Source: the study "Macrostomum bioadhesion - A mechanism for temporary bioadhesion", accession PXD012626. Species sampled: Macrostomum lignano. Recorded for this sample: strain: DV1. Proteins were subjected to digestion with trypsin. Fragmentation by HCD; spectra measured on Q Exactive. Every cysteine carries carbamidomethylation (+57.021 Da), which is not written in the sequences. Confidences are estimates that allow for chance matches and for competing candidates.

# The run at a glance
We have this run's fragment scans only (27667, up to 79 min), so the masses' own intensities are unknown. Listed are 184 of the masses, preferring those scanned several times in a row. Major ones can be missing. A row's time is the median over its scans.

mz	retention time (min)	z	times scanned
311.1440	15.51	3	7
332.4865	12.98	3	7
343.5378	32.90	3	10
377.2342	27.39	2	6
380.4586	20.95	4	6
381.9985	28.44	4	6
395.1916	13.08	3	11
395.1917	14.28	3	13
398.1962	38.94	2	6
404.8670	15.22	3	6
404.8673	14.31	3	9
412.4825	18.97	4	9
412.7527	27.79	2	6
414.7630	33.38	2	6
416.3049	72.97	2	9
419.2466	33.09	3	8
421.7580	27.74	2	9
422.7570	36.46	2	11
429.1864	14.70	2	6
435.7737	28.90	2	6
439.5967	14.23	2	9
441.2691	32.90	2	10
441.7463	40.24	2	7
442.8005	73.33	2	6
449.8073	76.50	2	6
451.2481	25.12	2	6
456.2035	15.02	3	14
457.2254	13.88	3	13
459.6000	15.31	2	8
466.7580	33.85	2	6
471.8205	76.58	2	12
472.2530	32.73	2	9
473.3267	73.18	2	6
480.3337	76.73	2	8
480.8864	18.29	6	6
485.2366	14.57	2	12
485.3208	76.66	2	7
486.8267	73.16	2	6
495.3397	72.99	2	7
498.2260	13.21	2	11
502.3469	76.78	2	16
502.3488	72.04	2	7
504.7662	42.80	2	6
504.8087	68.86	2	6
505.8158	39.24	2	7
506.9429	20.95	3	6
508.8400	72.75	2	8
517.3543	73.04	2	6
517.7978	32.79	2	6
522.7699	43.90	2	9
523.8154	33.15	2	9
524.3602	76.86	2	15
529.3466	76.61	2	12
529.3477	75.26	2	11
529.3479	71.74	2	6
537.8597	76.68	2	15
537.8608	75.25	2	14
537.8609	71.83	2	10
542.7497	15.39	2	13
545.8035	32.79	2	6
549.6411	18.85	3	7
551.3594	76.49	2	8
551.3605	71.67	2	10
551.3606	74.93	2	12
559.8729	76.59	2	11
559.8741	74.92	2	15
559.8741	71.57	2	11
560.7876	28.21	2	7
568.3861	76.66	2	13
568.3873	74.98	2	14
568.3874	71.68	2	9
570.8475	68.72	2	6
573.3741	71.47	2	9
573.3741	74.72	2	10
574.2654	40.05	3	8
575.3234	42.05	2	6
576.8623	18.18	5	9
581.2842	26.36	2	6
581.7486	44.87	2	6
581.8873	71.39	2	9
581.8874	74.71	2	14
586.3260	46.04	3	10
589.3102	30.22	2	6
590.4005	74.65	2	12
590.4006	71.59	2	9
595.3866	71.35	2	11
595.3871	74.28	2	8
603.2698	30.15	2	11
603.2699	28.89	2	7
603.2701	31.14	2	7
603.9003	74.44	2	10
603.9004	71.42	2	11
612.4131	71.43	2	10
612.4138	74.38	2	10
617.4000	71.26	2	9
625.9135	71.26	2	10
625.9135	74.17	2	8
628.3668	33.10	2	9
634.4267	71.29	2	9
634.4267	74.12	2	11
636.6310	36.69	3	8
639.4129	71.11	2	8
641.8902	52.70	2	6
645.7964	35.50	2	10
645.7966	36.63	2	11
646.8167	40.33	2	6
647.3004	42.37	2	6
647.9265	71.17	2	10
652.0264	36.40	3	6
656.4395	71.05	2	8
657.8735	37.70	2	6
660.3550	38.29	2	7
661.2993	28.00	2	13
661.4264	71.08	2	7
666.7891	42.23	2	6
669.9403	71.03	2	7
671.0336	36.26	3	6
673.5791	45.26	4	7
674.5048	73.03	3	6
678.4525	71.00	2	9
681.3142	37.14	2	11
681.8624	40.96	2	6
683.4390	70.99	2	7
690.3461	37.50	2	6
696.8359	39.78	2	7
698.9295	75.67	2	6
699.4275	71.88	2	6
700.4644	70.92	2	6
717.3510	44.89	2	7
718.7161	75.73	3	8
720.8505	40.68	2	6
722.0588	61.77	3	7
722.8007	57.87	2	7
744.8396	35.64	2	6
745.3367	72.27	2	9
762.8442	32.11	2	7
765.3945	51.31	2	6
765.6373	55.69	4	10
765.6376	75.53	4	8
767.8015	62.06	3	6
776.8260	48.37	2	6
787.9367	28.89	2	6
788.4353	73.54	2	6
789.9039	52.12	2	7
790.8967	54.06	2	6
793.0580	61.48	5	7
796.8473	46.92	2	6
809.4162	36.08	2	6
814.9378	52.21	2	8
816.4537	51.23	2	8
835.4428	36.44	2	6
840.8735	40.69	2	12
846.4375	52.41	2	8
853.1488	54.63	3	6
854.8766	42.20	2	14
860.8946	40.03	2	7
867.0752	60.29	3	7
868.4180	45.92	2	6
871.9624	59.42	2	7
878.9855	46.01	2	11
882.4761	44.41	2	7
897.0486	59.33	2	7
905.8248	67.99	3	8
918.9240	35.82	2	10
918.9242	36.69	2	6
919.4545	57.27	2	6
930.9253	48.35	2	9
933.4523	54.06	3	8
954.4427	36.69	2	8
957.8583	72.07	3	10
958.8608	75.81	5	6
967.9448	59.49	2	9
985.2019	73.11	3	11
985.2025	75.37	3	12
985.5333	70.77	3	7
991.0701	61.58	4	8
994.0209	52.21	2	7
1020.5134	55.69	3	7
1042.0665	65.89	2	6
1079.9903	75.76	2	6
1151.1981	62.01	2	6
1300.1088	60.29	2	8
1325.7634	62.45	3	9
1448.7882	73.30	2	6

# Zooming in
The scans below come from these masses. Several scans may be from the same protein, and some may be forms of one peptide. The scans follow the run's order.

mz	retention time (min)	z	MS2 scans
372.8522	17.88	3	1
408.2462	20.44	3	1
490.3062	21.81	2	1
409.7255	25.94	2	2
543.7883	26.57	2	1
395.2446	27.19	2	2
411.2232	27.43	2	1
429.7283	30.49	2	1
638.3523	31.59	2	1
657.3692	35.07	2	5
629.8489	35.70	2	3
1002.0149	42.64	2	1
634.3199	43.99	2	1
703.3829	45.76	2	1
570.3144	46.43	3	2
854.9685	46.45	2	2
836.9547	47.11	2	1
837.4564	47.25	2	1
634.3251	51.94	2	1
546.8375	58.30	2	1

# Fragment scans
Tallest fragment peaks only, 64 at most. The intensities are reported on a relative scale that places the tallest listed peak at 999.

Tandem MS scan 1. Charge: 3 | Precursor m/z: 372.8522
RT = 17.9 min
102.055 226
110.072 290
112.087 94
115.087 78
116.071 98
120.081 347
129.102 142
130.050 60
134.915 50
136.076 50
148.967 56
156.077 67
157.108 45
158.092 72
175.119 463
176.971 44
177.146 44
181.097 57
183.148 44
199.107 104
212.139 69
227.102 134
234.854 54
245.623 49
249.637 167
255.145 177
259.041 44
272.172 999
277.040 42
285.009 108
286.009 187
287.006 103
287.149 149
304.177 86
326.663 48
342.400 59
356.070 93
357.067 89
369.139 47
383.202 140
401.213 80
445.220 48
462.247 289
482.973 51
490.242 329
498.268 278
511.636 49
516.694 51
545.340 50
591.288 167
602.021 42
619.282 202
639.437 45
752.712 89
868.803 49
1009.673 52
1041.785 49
Annotation: 102.055 -> imm E, 112.087 -> imm R-NH3, 120.081 -> imm F, 157.108 -> y1-H2O+, 158.092 -> y1-NH3+, 175.119 -> y1+, 199.107 -> int EP-CO, 227.102 -> int EP, 245.623 -> b4++, 249.637 -> y4++, 255.145 -> y2-NH3+, 272.172 -> y2+, 287.149 -> b2-NH3+, 304.177 -> b2+, 383.202 -> y3-H2O+, 401.213 -> y3+, 462.247 -> a4+, 490.242 -> b4+, 498.268 -> y4+, 591.288 -> a5+, 619.282 -> b5+
Candidates, best first:
* FRGEEPEPR - very strong

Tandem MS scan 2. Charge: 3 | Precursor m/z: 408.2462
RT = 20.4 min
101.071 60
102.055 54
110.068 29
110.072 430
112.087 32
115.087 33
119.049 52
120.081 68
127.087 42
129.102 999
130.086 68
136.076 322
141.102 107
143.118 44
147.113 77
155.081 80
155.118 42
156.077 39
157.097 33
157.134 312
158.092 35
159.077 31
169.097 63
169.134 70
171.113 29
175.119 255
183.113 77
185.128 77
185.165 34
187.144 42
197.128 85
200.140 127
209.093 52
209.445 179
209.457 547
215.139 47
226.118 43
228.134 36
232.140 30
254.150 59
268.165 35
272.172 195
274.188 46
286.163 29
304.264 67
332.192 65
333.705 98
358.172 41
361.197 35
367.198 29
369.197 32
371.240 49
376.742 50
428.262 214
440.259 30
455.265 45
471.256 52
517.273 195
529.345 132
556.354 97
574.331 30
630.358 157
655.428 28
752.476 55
Annotation: 112.087 -> imm R-NH3, 158.092 -> y1-NH3+, 175.119 -> y1+, 226.118 -> b2-H2O+, 274.188 -> y2+, 358.172 -> b3+, 371.240 -> y3+, 376.742 -> y7++, 428.262 -> y4+, 471.256 -> b4+, 556.354 -> y5+, 655.428 -> y6+, 752.476 -> y7+
Candidates, best first:
* DKNLPVKGPVR - strong

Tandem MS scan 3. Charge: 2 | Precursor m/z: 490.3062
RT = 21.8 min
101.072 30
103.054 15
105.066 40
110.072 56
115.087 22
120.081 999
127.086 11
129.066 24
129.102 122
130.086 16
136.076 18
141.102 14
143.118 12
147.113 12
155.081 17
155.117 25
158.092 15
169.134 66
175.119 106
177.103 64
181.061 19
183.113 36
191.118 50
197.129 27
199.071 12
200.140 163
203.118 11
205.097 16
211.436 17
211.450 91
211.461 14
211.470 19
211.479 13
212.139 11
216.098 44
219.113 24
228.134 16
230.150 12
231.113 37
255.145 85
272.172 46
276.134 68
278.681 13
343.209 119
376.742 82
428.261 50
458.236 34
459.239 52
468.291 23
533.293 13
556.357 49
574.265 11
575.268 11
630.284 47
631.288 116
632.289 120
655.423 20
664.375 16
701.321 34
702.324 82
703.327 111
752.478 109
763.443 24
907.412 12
Against scan 2, this peptide measures about 243.12 Da lighter. The peaks in common include that scan's y1+, y4+, y5+, y6+, y7+ and y7++. Shifted by that mass: that scan's b4+ to 228.134 (b2+ here).
Annotation: 158.092 -> y1-NH3+, 175.119 -> y1+, 200.140 -> a2+, 228.134 -> b2+, 278.681 -> y5++, 376.742 -> y7++, 428.261 -> y4+, 556.357 -> y5+, 655.423 -> y6+, 752.478 -> y7+
Candidates, best first:
* NLPVKGPVR - strong

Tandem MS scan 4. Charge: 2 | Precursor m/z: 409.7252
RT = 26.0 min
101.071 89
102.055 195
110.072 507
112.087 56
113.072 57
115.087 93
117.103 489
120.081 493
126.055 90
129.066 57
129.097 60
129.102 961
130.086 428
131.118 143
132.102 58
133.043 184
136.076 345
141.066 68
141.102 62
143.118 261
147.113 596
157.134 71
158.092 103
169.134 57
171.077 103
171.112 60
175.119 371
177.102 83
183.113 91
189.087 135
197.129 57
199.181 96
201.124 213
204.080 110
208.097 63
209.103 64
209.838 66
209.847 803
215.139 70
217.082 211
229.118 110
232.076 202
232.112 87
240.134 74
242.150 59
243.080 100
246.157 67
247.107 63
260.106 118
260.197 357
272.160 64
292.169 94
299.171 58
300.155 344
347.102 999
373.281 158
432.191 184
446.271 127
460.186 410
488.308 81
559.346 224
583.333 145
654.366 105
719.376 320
Annotation: 129.102 -> y1-H2O+, 130.086 -> y1-NH3+, 133.043 -> imm C(cam), 147.113 -> y1+, 232.112 -> a2+, 260.106 -> b2+, 260.197 -> y2+, 373.281 -> y3+, 488.308 -> y4+, 559.346 -> y5+, 719.376 -> y6+
Candidates, best first:
* VCADLIK - very strong

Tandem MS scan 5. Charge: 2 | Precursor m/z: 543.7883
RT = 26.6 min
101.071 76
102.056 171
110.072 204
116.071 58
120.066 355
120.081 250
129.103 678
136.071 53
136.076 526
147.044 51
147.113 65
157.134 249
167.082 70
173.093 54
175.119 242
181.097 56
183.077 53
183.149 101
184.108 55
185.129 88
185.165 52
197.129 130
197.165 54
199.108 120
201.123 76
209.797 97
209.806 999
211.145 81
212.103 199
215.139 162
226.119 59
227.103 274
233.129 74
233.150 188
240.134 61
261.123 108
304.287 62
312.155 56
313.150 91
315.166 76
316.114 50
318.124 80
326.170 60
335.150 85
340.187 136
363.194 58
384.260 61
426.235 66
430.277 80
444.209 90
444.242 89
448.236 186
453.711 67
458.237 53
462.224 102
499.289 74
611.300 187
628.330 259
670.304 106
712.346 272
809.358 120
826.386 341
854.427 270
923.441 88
Annotation: 102.056 -> y1-H2O+, 120.066 -> y1+, 157.134 -> a2+, 185.129 -> b2+, 215.139 -> y2-H2O+, 233.150 -> y2+, 315.166 -> int KAD, 316.114 -> int ADE, 340.187 -> int PEL, 363.194 -> b7++, 384.260 -> b4+, 444.209 -> int KADE, 499.289 -> b5+, 611.300 -> b6-NH3+, 628.330 -> b6+, 854.427 -> b8+
Candidates, best first:
* ALKADEPELT - strong
Likely interfering peptide: YPNTYICR [z=2] - 175.119 -> y1+, 261.123 -> b2+, 335.150 -> y2+, 448.236 -> y3+, 712.346 -> y5+, 826.386 -> y6+, 923.441 -> y7+

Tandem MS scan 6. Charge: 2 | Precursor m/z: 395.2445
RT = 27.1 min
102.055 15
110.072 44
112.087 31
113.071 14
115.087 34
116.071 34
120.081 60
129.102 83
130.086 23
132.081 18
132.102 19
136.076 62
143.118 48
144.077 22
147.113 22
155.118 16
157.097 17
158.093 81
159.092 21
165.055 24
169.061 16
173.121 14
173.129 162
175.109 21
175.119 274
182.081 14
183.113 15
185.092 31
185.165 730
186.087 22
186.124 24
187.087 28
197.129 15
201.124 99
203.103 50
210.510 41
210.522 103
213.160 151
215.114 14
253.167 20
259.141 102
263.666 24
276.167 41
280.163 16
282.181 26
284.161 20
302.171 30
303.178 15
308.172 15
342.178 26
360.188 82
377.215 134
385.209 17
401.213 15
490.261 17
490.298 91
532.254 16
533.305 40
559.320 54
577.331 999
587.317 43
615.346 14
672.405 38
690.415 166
Annotation: 112.087 -> imm R-NH3, 158.093 -> y1-NH3+, 173.129 -> int LS-CO, 175.109 -> int TT-CO, 175.119 -> y1+, 183.113 -> int LS-H2O, 185.092 -> int TT-H2O, 185.165 -> a2+, 201.124 -> int LS, 203.103 -> int TT, 213.160 -> b2+, 259.141 -> y2-NH3+, 276.167 -> y2+, 280.163 -> y5-H2O++, 282.181 -> b3-H2O+, 284.161 -> int SLT-H2O, 302.171 -> int SLT, 360.188 -> y3-NH3+, 377.215 -> y3+, 490.298 -> y4+, 559.320 -> y5-H2O+, 577.331 -> y5+, 672.405 -> y6-H2O+, 690.415 -> y6+
Candidates, best first:
* VLSLTTR - very strong

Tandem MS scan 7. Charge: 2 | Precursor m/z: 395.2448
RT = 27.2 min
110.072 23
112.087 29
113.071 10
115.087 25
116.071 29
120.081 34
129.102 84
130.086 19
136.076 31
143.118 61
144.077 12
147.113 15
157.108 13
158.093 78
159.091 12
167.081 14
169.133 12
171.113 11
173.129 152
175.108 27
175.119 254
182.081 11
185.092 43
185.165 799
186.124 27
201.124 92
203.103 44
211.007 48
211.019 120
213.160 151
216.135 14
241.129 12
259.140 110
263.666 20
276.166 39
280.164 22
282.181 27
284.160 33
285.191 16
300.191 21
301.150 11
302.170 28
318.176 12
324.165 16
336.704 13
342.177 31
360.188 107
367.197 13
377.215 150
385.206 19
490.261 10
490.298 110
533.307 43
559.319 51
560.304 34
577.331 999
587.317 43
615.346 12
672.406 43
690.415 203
Same precursor as scan 6 and at about the same time. Recurring here: that scan's b2+, y1+, y2+, y3+, y4+, y5+ and y6+.
Annotation: 112.087 -> imm R-NH3, 157.108 -> y1-H2O+, 158.093 -> y1-NH3+, 173.129 -> int LS-CO, 175.108 -> int TT-CO, 175.119 -> y1+, 185.092 -> int TT-H2O, 185.165 -> a2+, 201.124 -> int LS, 203.103 -> int TT, 213.160 -> b2+, 259.140 -> y2-NH3+, 276.166 -> y2+, 280.164 -> y5-H2O++, 282.181 -> b3-H2O+, 284.160 -> int SLT-H2O, 300.191 -> b3+, 302.170 -> int SLT, 336.704 -> y6-H2O++, 360.188 -> y3-NH3+, 377.215 -> y3+, 490.298 -> y4+, 559.319 -> y5-H2O+, 560.304 -> y5-NH3+, 577.331 -> y5+, 672.406 -> y6-H2O+, 690.415 -> y6+
Candidates, best first:
* VLSLTTR - very strong

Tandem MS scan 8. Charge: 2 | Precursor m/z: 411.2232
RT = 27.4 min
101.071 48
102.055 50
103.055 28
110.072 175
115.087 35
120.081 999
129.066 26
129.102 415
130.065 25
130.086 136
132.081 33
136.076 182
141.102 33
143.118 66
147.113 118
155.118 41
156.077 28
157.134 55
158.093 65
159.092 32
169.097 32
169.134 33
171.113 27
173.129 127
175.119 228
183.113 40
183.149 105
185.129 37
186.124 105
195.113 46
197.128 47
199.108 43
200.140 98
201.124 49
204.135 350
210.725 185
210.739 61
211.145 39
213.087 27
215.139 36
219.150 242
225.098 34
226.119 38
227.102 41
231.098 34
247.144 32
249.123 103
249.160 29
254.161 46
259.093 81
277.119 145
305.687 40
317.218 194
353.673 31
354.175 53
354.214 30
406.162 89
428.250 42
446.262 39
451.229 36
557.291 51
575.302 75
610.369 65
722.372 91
Annotation: 102.055 -> imm E, 120.081 -> imm F, 129.102 -> y1-H2O+, 130.086 -> y1-NH3+, 147.113 -> y1+, 186.124 -> y2-H2O+, 204.135 -> y2+, 219.150 -> a2+, 247.144 -> b2+, 317.218 -> y3+, 406.162 -> int FEE, 428.250 -> y4-H2O+, 446.262 -> y4+, 557.291 -> y5-H2O+, 575.302 -> y5+, 722.372 -> y6+
Candidates, best first:
* VFEELGK - very strong

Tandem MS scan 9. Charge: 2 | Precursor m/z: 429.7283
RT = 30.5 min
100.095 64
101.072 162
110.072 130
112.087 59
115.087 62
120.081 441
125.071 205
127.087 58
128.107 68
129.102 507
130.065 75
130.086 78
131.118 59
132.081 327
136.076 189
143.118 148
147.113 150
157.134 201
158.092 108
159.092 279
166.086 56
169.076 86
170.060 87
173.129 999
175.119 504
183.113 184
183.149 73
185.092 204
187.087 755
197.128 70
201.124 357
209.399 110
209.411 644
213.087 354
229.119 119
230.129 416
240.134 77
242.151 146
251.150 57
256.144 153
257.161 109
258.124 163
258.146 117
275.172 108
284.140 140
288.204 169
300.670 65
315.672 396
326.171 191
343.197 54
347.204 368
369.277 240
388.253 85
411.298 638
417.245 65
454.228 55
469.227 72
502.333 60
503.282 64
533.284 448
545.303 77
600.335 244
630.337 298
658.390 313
Annotation: 112.087 -> imm R-NH3, 158.092 -> y1-NH3+, 159.092 -> imm W, 175.119 -> y1+, 201.124 -> a2+, 229.119 -> b2+, 315.672 -> y5++, 326.171 -> b3+, 347.204 -> y3+, 533.284 -> y4+, 630.337 -> y5+
Candidates, best first:
* LDPWATR - weak

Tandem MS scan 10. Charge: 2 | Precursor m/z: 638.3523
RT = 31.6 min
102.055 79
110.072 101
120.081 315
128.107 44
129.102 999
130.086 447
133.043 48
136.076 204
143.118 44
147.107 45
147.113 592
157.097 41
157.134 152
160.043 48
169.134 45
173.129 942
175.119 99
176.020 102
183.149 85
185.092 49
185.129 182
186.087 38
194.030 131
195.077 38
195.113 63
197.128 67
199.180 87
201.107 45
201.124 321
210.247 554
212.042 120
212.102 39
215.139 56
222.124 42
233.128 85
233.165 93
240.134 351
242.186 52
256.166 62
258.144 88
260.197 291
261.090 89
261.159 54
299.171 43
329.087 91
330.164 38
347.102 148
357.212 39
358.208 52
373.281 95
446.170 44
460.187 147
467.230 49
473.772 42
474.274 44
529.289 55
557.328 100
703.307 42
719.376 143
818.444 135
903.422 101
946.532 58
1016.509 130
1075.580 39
Relative to scan 4, the neutral mass is about 457.25 Da heavier. Shared peaks include scan 4's y1+, y2+, y3+ and y6+.
Annotation: 102.055 -> imm E, 129.102 -> y1-H2O+, 130.086 -> y1-NH3+, 133.043 -> imm C(cam), 147.113 -> y1+, 173.129 -> a2+, 201.124 -> b2+, 242.186 -> y2-H2O+, 260.197 -> y2+, 330.164 -> b3+, 347.102 -> int CAD, 357.212 -> int EKV, 373.281 -> y3+, 446.170 -> int VCAD, 460.187 -> int CADL, 473.772 -> y8++, 474.274 -> y8++ isotope, 529.289 -> y9-H2O++, 557.328 -> b5+, 719.376 -> y6+, 818.444 -> y7+, 903.422 -> b8+, 946.532 -> y8+, 1016.509 -> b9+, 1075.580 -> y9+
Candidates, best first:
* SLEKVCADLIK - very strong

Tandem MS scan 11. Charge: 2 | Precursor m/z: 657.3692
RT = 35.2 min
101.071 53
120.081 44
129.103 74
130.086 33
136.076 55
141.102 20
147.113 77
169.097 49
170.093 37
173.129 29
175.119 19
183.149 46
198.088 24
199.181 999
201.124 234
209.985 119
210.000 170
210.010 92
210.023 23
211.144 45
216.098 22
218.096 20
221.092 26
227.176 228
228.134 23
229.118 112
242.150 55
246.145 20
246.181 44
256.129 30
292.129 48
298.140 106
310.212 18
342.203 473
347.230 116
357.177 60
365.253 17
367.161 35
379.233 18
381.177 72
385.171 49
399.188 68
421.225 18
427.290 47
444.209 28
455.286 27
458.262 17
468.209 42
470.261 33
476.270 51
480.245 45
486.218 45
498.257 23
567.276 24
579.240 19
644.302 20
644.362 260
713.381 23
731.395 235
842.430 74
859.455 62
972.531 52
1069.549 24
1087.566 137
Annotation: 101.071 -> imm Q, 129.103 -> y1-H2O+, 130.086 -> y1-NH3+, 141.102 -> int PA-CO, 147.113 -> y1+, 169.097 -> int PA, 173.129 -> int TV-CO, 198.088 -> int QS-H2O, 199.181 -> a2+, 201.124 -> int TV, 216.098 -> int QS, 227.176 -> b2+, 229.118 -> int ID, 242.150 -> int LQ, 246.181 -> y2+, 256.129 -> int SPA, 298.140 -> int PAE, 342.203 -> b3+, 347.230 -> y3+, 357.177 -> int DLQ, 385.171 -> int SPAE, 399.188 -> int PAET, 421.225 -> y8-H2O++, 427.290 -> a4+, 444.209 -> int DLQS, 455.286 -> b4+, 458.262 -> y4-H2O+, 470.261 -> int IDLQ, 476.270 -> y4+, 498.257 -> int PAETV, 644.362 -> y6+, 713.381 -> y7-H2O+, 731.395 -> y7+, 842.430 -> y8-NH3+, 859.455 -> y8+, 972.531 -> y9+, 1069.549 -> y10-H2O+, 1087.566 -> y10+
Candidates, best first:
* LIDLQSPAETVK - very strong

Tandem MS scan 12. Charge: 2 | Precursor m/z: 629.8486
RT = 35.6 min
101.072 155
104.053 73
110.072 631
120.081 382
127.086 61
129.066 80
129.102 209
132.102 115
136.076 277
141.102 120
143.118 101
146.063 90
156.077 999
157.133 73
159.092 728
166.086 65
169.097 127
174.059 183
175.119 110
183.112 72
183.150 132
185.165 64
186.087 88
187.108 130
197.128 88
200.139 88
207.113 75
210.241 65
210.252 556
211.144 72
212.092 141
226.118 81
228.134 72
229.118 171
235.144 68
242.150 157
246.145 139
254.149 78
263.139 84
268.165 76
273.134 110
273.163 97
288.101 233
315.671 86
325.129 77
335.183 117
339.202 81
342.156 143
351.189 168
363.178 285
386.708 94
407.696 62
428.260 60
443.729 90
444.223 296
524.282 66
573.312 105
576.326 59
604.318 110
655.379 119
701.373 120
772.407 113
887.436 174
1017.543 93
Annotation: 101.072 -> a2+, 110.072 -> imm H, 129.066 -> b2+, 132.102 -> y1+, 226.118 -> int PAG, 228.134 -> y2-H2O+, 229.118 -> y2-NH3+, 242.150 -> b3+, 246.145 -> y2+, 268.165 -> int GLP, 339.202 -> b4+, 351.189 -> b8++, 363.178 -> int PAGH, 524.282 -> int PLGAAN, 573.312 -> int PAGHPL, 576.326 -> a7+, 604.318 -> b7+, 655.379 -> y7+, 701.373 -> b8+, 1017.543 -> y11+
Candidates, best first:
* AGLPAGHPLGAANL - very strong

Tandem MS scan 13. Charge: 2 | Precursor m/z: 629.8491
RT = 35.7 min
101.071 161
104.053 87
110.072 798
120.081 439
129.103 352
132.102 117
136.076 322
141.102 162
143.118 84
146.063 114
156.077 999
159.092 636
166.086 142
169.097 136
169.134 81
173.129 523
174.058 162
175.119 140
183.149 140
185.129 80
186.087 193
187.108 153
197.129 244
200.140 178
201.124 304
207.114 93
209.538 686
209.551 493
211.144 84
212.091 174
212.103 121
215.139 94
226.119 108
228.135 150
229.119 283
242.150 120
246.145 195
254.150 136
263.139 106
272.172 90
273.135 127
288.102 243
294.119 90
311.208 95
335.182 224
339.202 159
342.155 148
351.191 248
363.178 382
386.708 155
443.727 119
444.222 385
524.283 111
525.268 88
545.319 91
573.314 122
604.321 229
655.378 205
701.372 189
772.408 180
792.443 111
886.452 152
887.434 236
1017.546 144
Same precursor as scan 12 and at about the same time. Recurring here: scan 12's b4+, b7+, b8+, b8++, y1+, y2+, y7+ and y11+.
Annotation: 101.071 -> a2+, 110.072 -> imm H, 132.102 -> y1+, 226.119 -> int PAG, 228.135 -> y2-H2O+, 229.119 -> y2-NH3+, 242.150 -> b3+, 246.145 -> y2+, 311.208 -> a4+, 339.202 -> b4+, 351.191 -> b8++, 363.178 -> int PAGH, 524.283 -> int PLGAAN, 573.314 -> int PAGHPL, 604.321 -> b7+, 655.378 -> y7+, 701.372 -> b8+, 792.443 -> y8+, 1017.546 -> y11+
Candidates, best first:
* AGLPAGHPLGAANL - very strong

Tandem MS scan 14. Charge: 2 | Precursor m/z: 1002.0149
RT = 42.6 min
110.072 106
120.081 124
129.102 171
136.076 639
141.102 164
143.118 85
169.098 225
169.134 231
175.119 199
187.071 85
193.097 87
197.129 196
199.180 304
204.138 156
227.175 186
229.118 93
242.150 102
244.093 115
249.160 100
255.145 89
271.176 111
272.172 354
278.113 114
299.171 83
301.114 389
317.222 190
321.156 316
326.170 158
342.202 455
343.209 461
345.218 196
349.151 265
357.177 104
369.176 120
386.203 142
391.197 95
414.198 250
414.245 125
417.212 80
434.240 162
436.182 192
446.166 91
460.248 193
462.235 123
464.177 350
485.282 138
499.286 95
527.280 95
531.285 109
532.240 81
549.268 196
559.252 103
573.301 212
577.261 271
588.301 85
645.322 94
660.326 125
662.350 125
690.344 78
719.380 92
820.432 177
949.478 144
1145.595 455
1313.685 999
Annotation: 120.081 -> imm F, 136.076 -> imm Y, 141.102 -> int PA-CO, 169.098 -> int PA, 169.134 -> int PV-CO, 175.119 -> y1+, 187.071 -> int DA, 197.129 -> int PV, 199.180 -> a2+, 227.175 -> b2+, 229.118 -> int LD, 244.093 -> int DAG, 255.145 -> y2-NH3+, 272.172 -> y2+, 278.113 -> int GGY, 301.114 -> int DAGG, 326.170 -> int PVE, 342.202 -> b3+, 343.209 -> y3+, 349.151 -> int AGGY, 357.177 -> int LDAG, 414.245 -> y4+, 485.282 -> y5+, 499.286 -> a6+, 527.280 -> b6+, 573.301 -> y11++, 662.350 -> a7+, 690.344 -> b7+, 719.380 -> y7+, 820.432 -> y8+, 949.478 -> y9+, 1145.595 -> y11+, 1313.685 -> y13+
Candidates, best first:
* ILDAGGYPAPVETSFAAAPR - very strong

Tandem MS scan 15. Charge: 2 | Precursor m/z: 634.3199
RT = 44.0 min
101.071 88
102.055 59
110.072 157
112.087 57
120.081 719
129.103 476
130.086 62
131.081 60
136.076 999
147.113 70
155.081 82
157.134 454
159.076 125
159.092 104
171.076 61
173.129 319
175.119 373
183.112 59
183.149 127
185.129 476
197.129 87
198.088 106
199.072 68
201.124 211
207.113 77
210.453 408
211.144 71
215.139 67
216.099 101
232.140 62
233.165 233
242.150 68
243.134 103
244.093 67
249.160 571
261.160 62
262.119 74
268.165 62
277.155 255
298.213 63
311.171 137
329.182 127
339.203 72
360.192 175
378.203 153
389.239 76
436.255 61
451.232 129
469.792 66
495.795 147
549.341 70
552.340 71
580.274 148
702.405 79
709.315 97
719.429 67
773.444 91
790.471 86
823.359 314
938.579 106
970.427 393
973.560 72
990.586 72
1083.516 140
Annotation: 102.055 -> imm E, 112.087 -> imm R-NH3, 120.081 -> imm F, 157.134 -> a2+, 175.119 -> y1+, 185.129 -> b2+, 298.213 -> b3+, 451.232 -> y3+, 580.274 -> y4+, 709.315 -> y5+, 823.359 -> y6+, 970.427 -> y7+, 1083.516 -> y8+
Candidates, best first:
* LAIFNEEFER - very strong

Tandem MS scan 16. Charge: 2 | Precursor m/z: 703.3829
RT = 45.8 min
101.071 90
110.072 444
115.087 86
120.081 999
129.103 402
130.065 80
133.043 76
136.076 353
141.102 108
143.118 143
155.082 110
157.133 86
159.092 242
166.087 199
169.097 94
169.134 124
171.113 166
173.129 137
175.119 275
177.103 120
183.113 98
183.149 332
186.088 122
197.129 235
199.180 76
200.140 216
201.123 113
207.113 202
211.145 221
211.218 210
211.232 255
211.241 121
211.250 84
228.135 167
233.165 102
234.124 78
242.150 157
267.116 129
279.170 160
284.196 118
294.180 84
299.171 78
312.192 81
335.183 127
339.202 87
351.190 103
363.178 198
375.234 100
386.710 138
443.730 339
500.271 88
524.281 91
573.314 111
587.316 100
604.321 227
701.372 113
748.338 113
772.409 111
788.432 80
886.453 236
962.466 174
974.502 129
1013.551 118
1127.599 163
Against scan 13, this peptide measures about 147.07 Da heavier. The peaks in common include scan 13's b3+, b4+, b7+, b8+ and b8++. Shifted by that mass: that scan's y1+ to 279.170 (y2+ here).
Annotation: 101.071 -> a2+, 110.072 -> imm H, 120.081 -> imm F, 166.087 -> y1+, 242.150 -> b3+, 279.170 -> y2+, 299.171 -> int ANL, 339.202 -> b4+, 351.190 -> b8++, 363.178 -> int PAGH, 524.281 -> int PLGAAN, 573.314 -> int PAGHPL, 604.321 -> b7+, 701.372 -> b8+, 1013.551 -> b12+, 1127.599 -> b13+
Candidates, best first:
* AGLPAGHPLGAANLF - very strong

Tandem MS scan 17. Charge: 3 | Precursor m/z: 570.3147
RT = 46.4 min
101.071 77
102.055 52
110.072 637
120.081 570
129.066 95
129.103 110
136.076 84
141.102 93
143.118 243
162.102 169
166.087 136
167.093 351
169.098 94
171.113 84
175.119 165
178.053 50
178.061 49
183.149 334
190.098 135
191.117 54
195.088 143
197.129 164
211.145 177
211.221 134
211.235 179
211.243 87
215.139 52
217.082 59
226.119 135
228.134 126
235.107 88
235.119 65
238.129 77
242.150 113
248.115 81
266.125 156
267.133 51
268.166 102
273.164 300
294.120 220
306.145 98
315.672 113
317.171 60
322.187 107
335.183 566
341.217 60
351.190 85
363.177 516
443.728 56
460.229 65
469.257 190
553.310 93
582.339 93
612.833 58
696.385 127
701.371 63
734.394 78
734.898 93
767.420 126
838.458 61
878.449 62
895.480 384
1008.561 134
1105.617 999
Against scan 16, the neutral mass is about 303.17 Da heavier. Shared peaks include that scan's b3+, b8+ and b8++. Moved by the same mass: scan 16's y1+ to 469.257 (y3+ here), y2+ to 582.339 (y4+ here).
Annotation: 101.071 -> a2+, 110.072 -> imm H, 120.081 -> imm F, 129.066 -> b2+, 141.102 -> int PA-CO, 143.118 -> int GL-CO, 167.093 -> int GH-CO, 169.098 -> int PA, 171.113 -> int GL, 175.119 -> y1+, 183.149 -> int LP-CO, 195.088 -> int GH, 211.145 -> int LP, 226.119 -> int PAG, 228.134 -> int NL, 235.119 -> int HP, 242.150 -> b3+, 266.125 -> int AGH, 268.166 -> int GLP, 322.187 -> y2+, 351.190 -> b8++, 363.177 -> int PAGH, 460.229 -> int PAGHP, 469.257 -> y3+, 553.310 -> y10++, 582.339 -> y4+, 696.385 -> y5+, 701.371 -> b8+, 734.394 -> y14++, 734.898 -> y14++ isotope, 767.420 -> y6+, 838.458 -> y7+, 878.449 -> y8-NH3+, 895.480 -> y8+, 1008.561 -> y9+, 1105.617 -> y10+
Candidates, best first:
* AGLPAGHPLGAANLFFR - very strong

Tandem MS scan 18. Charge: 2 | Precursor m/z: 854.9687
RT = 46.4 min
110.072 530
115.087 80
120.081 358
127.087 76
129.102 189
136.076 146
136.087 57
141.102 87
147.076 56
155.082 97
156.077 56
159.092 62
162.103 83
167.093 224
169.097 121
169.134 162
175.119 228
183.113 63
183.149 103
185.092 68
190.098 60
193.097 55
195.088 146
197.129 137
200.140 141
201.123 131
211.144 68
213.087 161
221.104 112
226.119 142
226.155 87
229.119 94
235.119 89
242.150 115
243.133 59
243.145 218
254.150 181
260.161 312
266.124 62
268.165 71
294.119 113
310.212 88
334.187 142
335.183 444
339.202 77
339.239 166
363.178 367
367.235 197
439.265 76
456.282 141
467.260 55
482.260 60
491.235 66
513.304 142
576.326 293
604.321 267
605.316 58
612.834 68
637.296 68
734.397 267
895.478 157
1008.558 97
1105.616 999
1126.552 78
The same neutral mass as scan 17, in a different charge state and at about the same time. Recurring here: scan 17's b3+, y1+, y8+, y9+, y10+ and y14++.
Annotation: 110.072 -> imm H, 120.081 -> imm F, 175.119 -> y1+, 226.119 -> int PAG, 242.150 -> b3+, 266.124 -> int AGH, 268.165 -> int GLP, 339.202 -> b4+, 363.178 -> int PAGH, 439.265 -> a6+, 467.260 -> b6+, 576.326 -> a7+, 604.321 -> b7+, 734.397 -> y14++, 895.478 -> y8+, 1008.558 -> y9+, 1105.616 -> y10+
Candidates, best first:
* AGLPAGHPLGAANLFFR - strong

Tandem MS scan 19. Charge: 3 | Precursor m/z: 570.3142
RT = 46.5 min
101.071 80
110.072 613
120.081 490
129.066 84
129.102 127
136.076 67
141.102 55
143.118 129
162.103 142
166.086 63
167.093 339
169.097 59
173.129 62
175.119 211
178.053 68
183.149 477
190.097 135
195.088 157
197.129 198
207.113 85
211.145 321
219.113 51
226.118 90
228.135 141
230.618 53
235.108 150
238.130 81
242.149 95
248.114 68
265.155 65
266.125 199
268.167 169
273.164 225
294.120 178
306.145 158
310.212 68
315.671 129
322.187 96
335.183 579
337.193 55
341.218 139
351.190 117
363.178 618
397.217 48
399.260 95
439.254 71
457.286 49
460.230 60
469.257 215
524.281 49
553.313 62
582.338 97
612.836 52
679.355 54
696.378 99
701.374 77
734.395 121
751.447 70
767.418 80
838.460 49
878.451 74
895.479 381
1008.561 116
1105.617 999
Same precursor as scan 17 and at about the same time. Recurring here: that scan's y5+, y6+, y7+, y8+, y9+, y10+, y10++ and y14++.
Annotation: 101.071 -> a2+, 110.072 -> imm H, 120.081 -> imm F, 129.066 -> b2+, 141.102 -> int PA-CO, 167.093 -> int GH-CO, 169.097 -> int PA, 175.119 -> y1+, 183.149 -> int LP-CO, 195.088 -> int GH, 211.145 -> int LP, 226.118 -> int PAG, 228.135 -> int NL, 242.149 -> b3+, 266.125 -> int AGH, 268.167 -> int GLP, 322.187 -> y2+, 351.190 -> b8++, 363.178 -> int PAGH, 460.230 -> int PAGHP, 469.257 -> y3+, 524.281 -> int PLGAAN, 553.313 -> y10++, 582.338 -> y4+, 679.355 -> y5-NH3+, 696.378 -> y5+, 701.374 -> b8+, 734.395 -> y14++, 767.418 -> y6+, 838.460 -> y7+, 878.451 -> y8-NH3+, 895.479 -> y8+, 1008.561 -> y9+, 1105.617 -> y10+
Candidates, best first:
* AGLPAGHPLGAANLFFR - very strong

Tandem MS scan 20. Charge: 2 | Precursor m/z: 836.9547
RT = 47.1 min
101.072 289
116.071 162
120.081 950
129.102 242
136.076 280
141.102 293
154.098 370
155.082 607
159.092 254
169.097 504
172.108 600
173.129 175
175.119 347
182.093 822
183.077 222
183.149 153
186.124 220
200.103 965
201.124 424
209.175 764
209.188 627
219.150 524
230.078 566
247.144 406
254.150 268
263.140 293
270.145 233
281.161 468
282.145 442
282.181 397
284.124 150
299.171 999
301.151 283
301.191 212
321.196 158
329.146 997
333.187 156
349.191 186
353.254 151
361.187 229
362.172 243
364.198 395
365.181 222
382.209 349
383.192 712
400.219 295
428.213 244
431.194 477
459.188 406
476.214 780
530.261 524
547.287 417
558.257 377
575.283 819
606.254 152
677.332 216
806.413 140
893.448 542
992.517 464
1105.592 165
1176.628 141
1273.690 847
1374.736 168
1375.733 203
Annotation: 101.072 -> a1+, 159.092 -> imm W, 172.108 -> a2+, 175.119 -> y1+, 182.093 -> b2-H2O+, 183.077 -> b2-NH3+, 200.103 -> b2+, 270.145 -> int TPA, 281.161 -> b3-H2O+, 282.145 -> b3-NH3+, 282.181 -> int PAL, 299.171 -> b3+, 333.187 -> y3+, 382.209 -> b4-H2O+, 383.192 -> b4-NH3+, 400.219 -> b4+, 806.413 -> y7+, 893.448 -> y8+, 992.517 -> y9+, 1105.592 -> y10+, 1176.628 -> y11+, 1273.690 -> y12+, 1374.736 -> y13+, 1375.733 -> y13+ isotope
Candidates, best first:
* QAVTPALVSSSWLASR - very strong

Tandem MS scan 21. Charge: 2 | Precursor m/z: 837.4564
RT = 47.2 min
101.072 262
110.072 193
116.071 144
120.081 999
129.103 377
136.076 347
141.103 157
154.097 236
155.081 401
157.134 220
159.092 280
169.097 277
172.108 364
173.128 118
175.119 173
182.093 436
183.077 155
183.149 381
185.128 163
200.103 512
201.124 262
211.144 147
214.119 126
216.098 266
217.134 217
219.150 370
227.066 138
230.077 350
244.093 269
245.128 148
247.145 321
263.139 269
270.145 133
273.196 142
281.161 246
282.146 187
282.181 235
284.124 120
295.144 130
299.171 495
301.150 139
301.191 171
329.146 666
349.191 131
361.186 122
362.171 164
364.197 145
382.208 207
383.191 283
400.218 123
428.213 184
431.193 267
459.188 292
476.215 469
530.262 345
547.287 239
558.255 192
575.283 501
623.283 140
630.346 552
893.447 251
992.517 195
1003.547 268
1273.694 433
Annotation: 101.072 -> a1+, 159.092 -> imm W, 172.108 -> a2+, 175.119 -> y1+, 182.093 -> b2-H2O+, 183.077 -> b2-NH3+, 200.103 -> b2+, 245.128 -> y2-NH3+, 270.145 -> int TPA, 281.161 -> b3-H2O+, 282.146 -> b3-NH3+, 282.181 -> int PAL, 299.171 -> b3+, 382.208 -> b4-H2O+, 383.191 -> b4-NH3+, 400.218 -> b4+, 893.447 -> y8+, 992.517 -> y9+, 1273.694 -> y12+
Candidates, best first:
* QAVTPALVSSSWLASR isolated at M+1 - strong

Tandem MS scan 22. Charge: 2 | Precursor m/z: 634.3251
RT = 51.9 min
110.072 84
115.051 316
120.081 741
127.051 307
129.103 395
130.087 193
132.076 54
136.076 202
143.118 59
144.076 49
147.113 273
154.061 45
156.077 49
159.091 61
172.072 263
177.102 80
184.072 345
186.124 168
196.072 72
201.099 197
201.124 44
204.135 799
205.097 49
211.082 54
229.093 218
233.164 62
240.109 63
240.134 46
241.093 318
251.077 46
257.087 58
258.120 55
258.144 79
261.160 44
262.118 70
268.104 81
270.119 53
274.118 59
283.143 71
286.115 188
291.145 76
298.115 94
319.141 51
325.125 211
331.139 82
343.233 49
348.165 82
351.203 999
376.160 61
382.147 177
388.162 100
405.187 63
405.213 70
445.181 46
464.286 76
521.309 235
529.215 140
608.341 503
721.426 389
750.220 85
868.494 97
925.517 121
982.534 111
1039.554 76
Annotation: 115.051 -> b2+, 120.081 -> imm F, 129.103 -> y1-H2O+, 130.087 -> y1-NH3+, 144.076 -> a3+, 147.113 -> y1+, 154.061 -> b3-H2O+, 172.072 -> b3+, 177.102 -> int GF-CO, 186.124 -> y2-H2O+, 201.099 -> a4+, 201.124 -> int LS, 204.135 -> y2+, 205.097 -> int GF, 211.082 -> b4-H2O+, 229.093 -> b4+, 233.164 -> int FL-CO, 240.134 -> int LSG-H2O, 258.120 -> a5+, 258.144 -> int LSG, 261.160 -> int FL, 262.118 -> int GGF, 268.104 -> b5-H2O+, 286.115 -> b5+, 319.141 -> int GGGF, 325.125 -> b6-H2O+, 351.203 -> y3+, 382.147 -> b7-H2O+, 405.213 -> int GFLS, 464.286 -> y4+, 521.309 -> y5+, 529.215 -> b8-H2O+, 608.341 -> y6+, 721.426 -> y7+, 868.494 -> y8+, 925.517 -> y9+, 982.534 -> y10+, 1039.554 -> y11+
Candidates, best first:
* GGGGGGGFLSGIFGK - very strong

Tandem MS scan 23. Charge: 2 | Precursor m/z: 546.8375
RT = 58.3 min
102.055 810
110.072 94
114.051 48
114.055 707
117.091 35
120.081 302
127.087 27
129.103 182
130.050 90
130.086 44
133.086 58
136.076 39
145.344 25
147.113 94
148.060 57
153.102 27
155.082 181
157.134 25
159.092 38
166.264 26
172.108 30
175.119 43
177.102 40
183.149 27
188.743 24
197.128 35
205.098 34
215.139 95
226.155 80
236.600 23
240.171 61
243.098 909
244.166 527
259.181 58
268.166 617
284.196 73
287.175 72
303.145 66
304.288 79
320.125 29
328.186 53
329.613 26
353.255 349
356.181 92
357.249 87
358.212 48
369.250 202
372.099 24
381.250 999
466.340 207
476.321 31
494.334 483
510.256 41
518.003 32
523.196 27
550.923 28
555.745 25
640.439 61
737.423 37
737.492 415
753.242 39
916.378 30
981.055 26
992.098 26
Annotation: 102.055 -> imm E, 114.055 -> b1+, 129.103 -> y1-H2O+, 130.086 -> y1-NH3+, 147.113 -> y1+, 226.155 -> y2-H2O+, 243.098 -> b2+, 244.166 -> y2+, 268.166 -> int LPG, 284.196 -> int GLL, 328.186 -> a3+, 356.181 -> b3+, 357.249 -> y3+, 369.250 -> y7++, 381.250 -> int LPGL, 494.334 -> int PGLLI, 510.256 -> b5+, 640.439 -> y6+, 737.492 -> y7+
Candidates, best first:
* [Acetyl]-AELPGLLIPK - very strong

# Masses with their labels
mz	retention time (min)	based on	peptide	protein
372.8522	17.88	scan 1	FRGEEPEPR	Sulfurtransferase (A0A1I8GYW8)
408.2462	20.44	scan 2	DKNLPVKGPVR	Small ribosomal subunit protein uS10 (A0A1I8I2Q5)
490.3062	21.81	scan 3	NLPVKGPVR	Small ribosomal subunit protein uS10 (A0A1I8I2Q5)
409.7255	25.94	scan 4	VCADLIK	Small ribosomal subunit protein uS10 (A0A1I8I2Q5)
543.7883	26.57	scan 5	ALKADEPELT	TPR_REGION domain-containing protein (A0A1I8JL30)
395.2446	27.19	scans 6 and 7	VLSLTTR	Small ribosomal subunit protein uS10 (A0A1I8I2Q5)
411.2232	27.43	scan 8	VFEELGK	TPR_REGION domain-containing protein (A0A1I8JL30)
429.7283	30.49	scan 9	LDPWATR (uncertain)	TPR_REGION domain-containing protein (A0A1I8JL30), if the peptide is right
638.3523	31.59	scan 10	SLEKVCADLIK	Small ribosomal subunit protein uS10 (A0A1I8I2Q5)
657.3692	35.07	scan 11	LIDLQSPAETVK	Small ribosomal subunit protein uS10 (A0A1I8I2Q5)
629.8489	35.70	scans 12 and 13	AGLPAGHPLGAANL	Sulfurtransferase (A0A1I8GYW8)
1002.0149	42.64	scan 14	ILDAGGYPAPVETSFAAAPR	Sulfurtransferase (A0A1I8GYW8)
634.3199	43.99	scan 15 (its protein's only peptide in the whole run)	LAIFNEEFER	Uncharacterized protein (A0A267GKZ7) (rests on one peptide)
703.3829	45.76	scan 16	AGLPAGHPLGAANLF	Sulfurtransferase (A0A1I8GYW8)
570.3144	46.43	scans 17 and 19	AGLPAGHPLGAANLFFR	Sulfurtransferase (A0A1I8GYW8)
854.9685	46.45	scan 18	AGLPAGHPLGAANLFFR	Sulfurtransferase (A0A1I8GYW8)
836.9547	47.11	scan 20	QAVTPALVSSSWLASR	Sulfurtransferase (A0A1I8GYW8)
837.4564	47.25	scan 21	QAVTPALVSSSWLASR isolated at M+1	Sulfurtransferase (A0A1I8GYW8)
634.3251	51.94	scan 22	GGGGGGGFLSGIFGK	TPR_REGION domain-containing protein (A0A1I8JL30)
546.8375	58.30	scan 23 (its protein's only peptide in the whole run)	[Acetyl]-AELPGLLIPK	2-Hacid_dh_C domain-containing protein (A0A1I8HBP9) (rests on one peptide)

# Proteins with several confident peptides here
- Scans 1, 12, 13, 14, 16, 17, 18, 19, 20 and 21: 6 peptides of Sulfurtransferase (A0A1I8GYW8). These scans cover residues 12-27, 38-57 and 194-219 of its 386 residues.
- Scans 2, 3, 4, 6, 7, 10 and 11: 6 peptides of Small ribosomal subunit protein uS10 (A0A1I8I2Q5). These scans cover residues 202-212, 216-226, 231-237 and 259-270 of its 707 residues.
- Scans 5, 8 and 22: 3 peptides of TPR_REGION domain-containing protein (A0A1I8JL30). These scans cover residues 20-34, 184-190 and 288-297 of its 297 residues. Scan 9 may belong here too.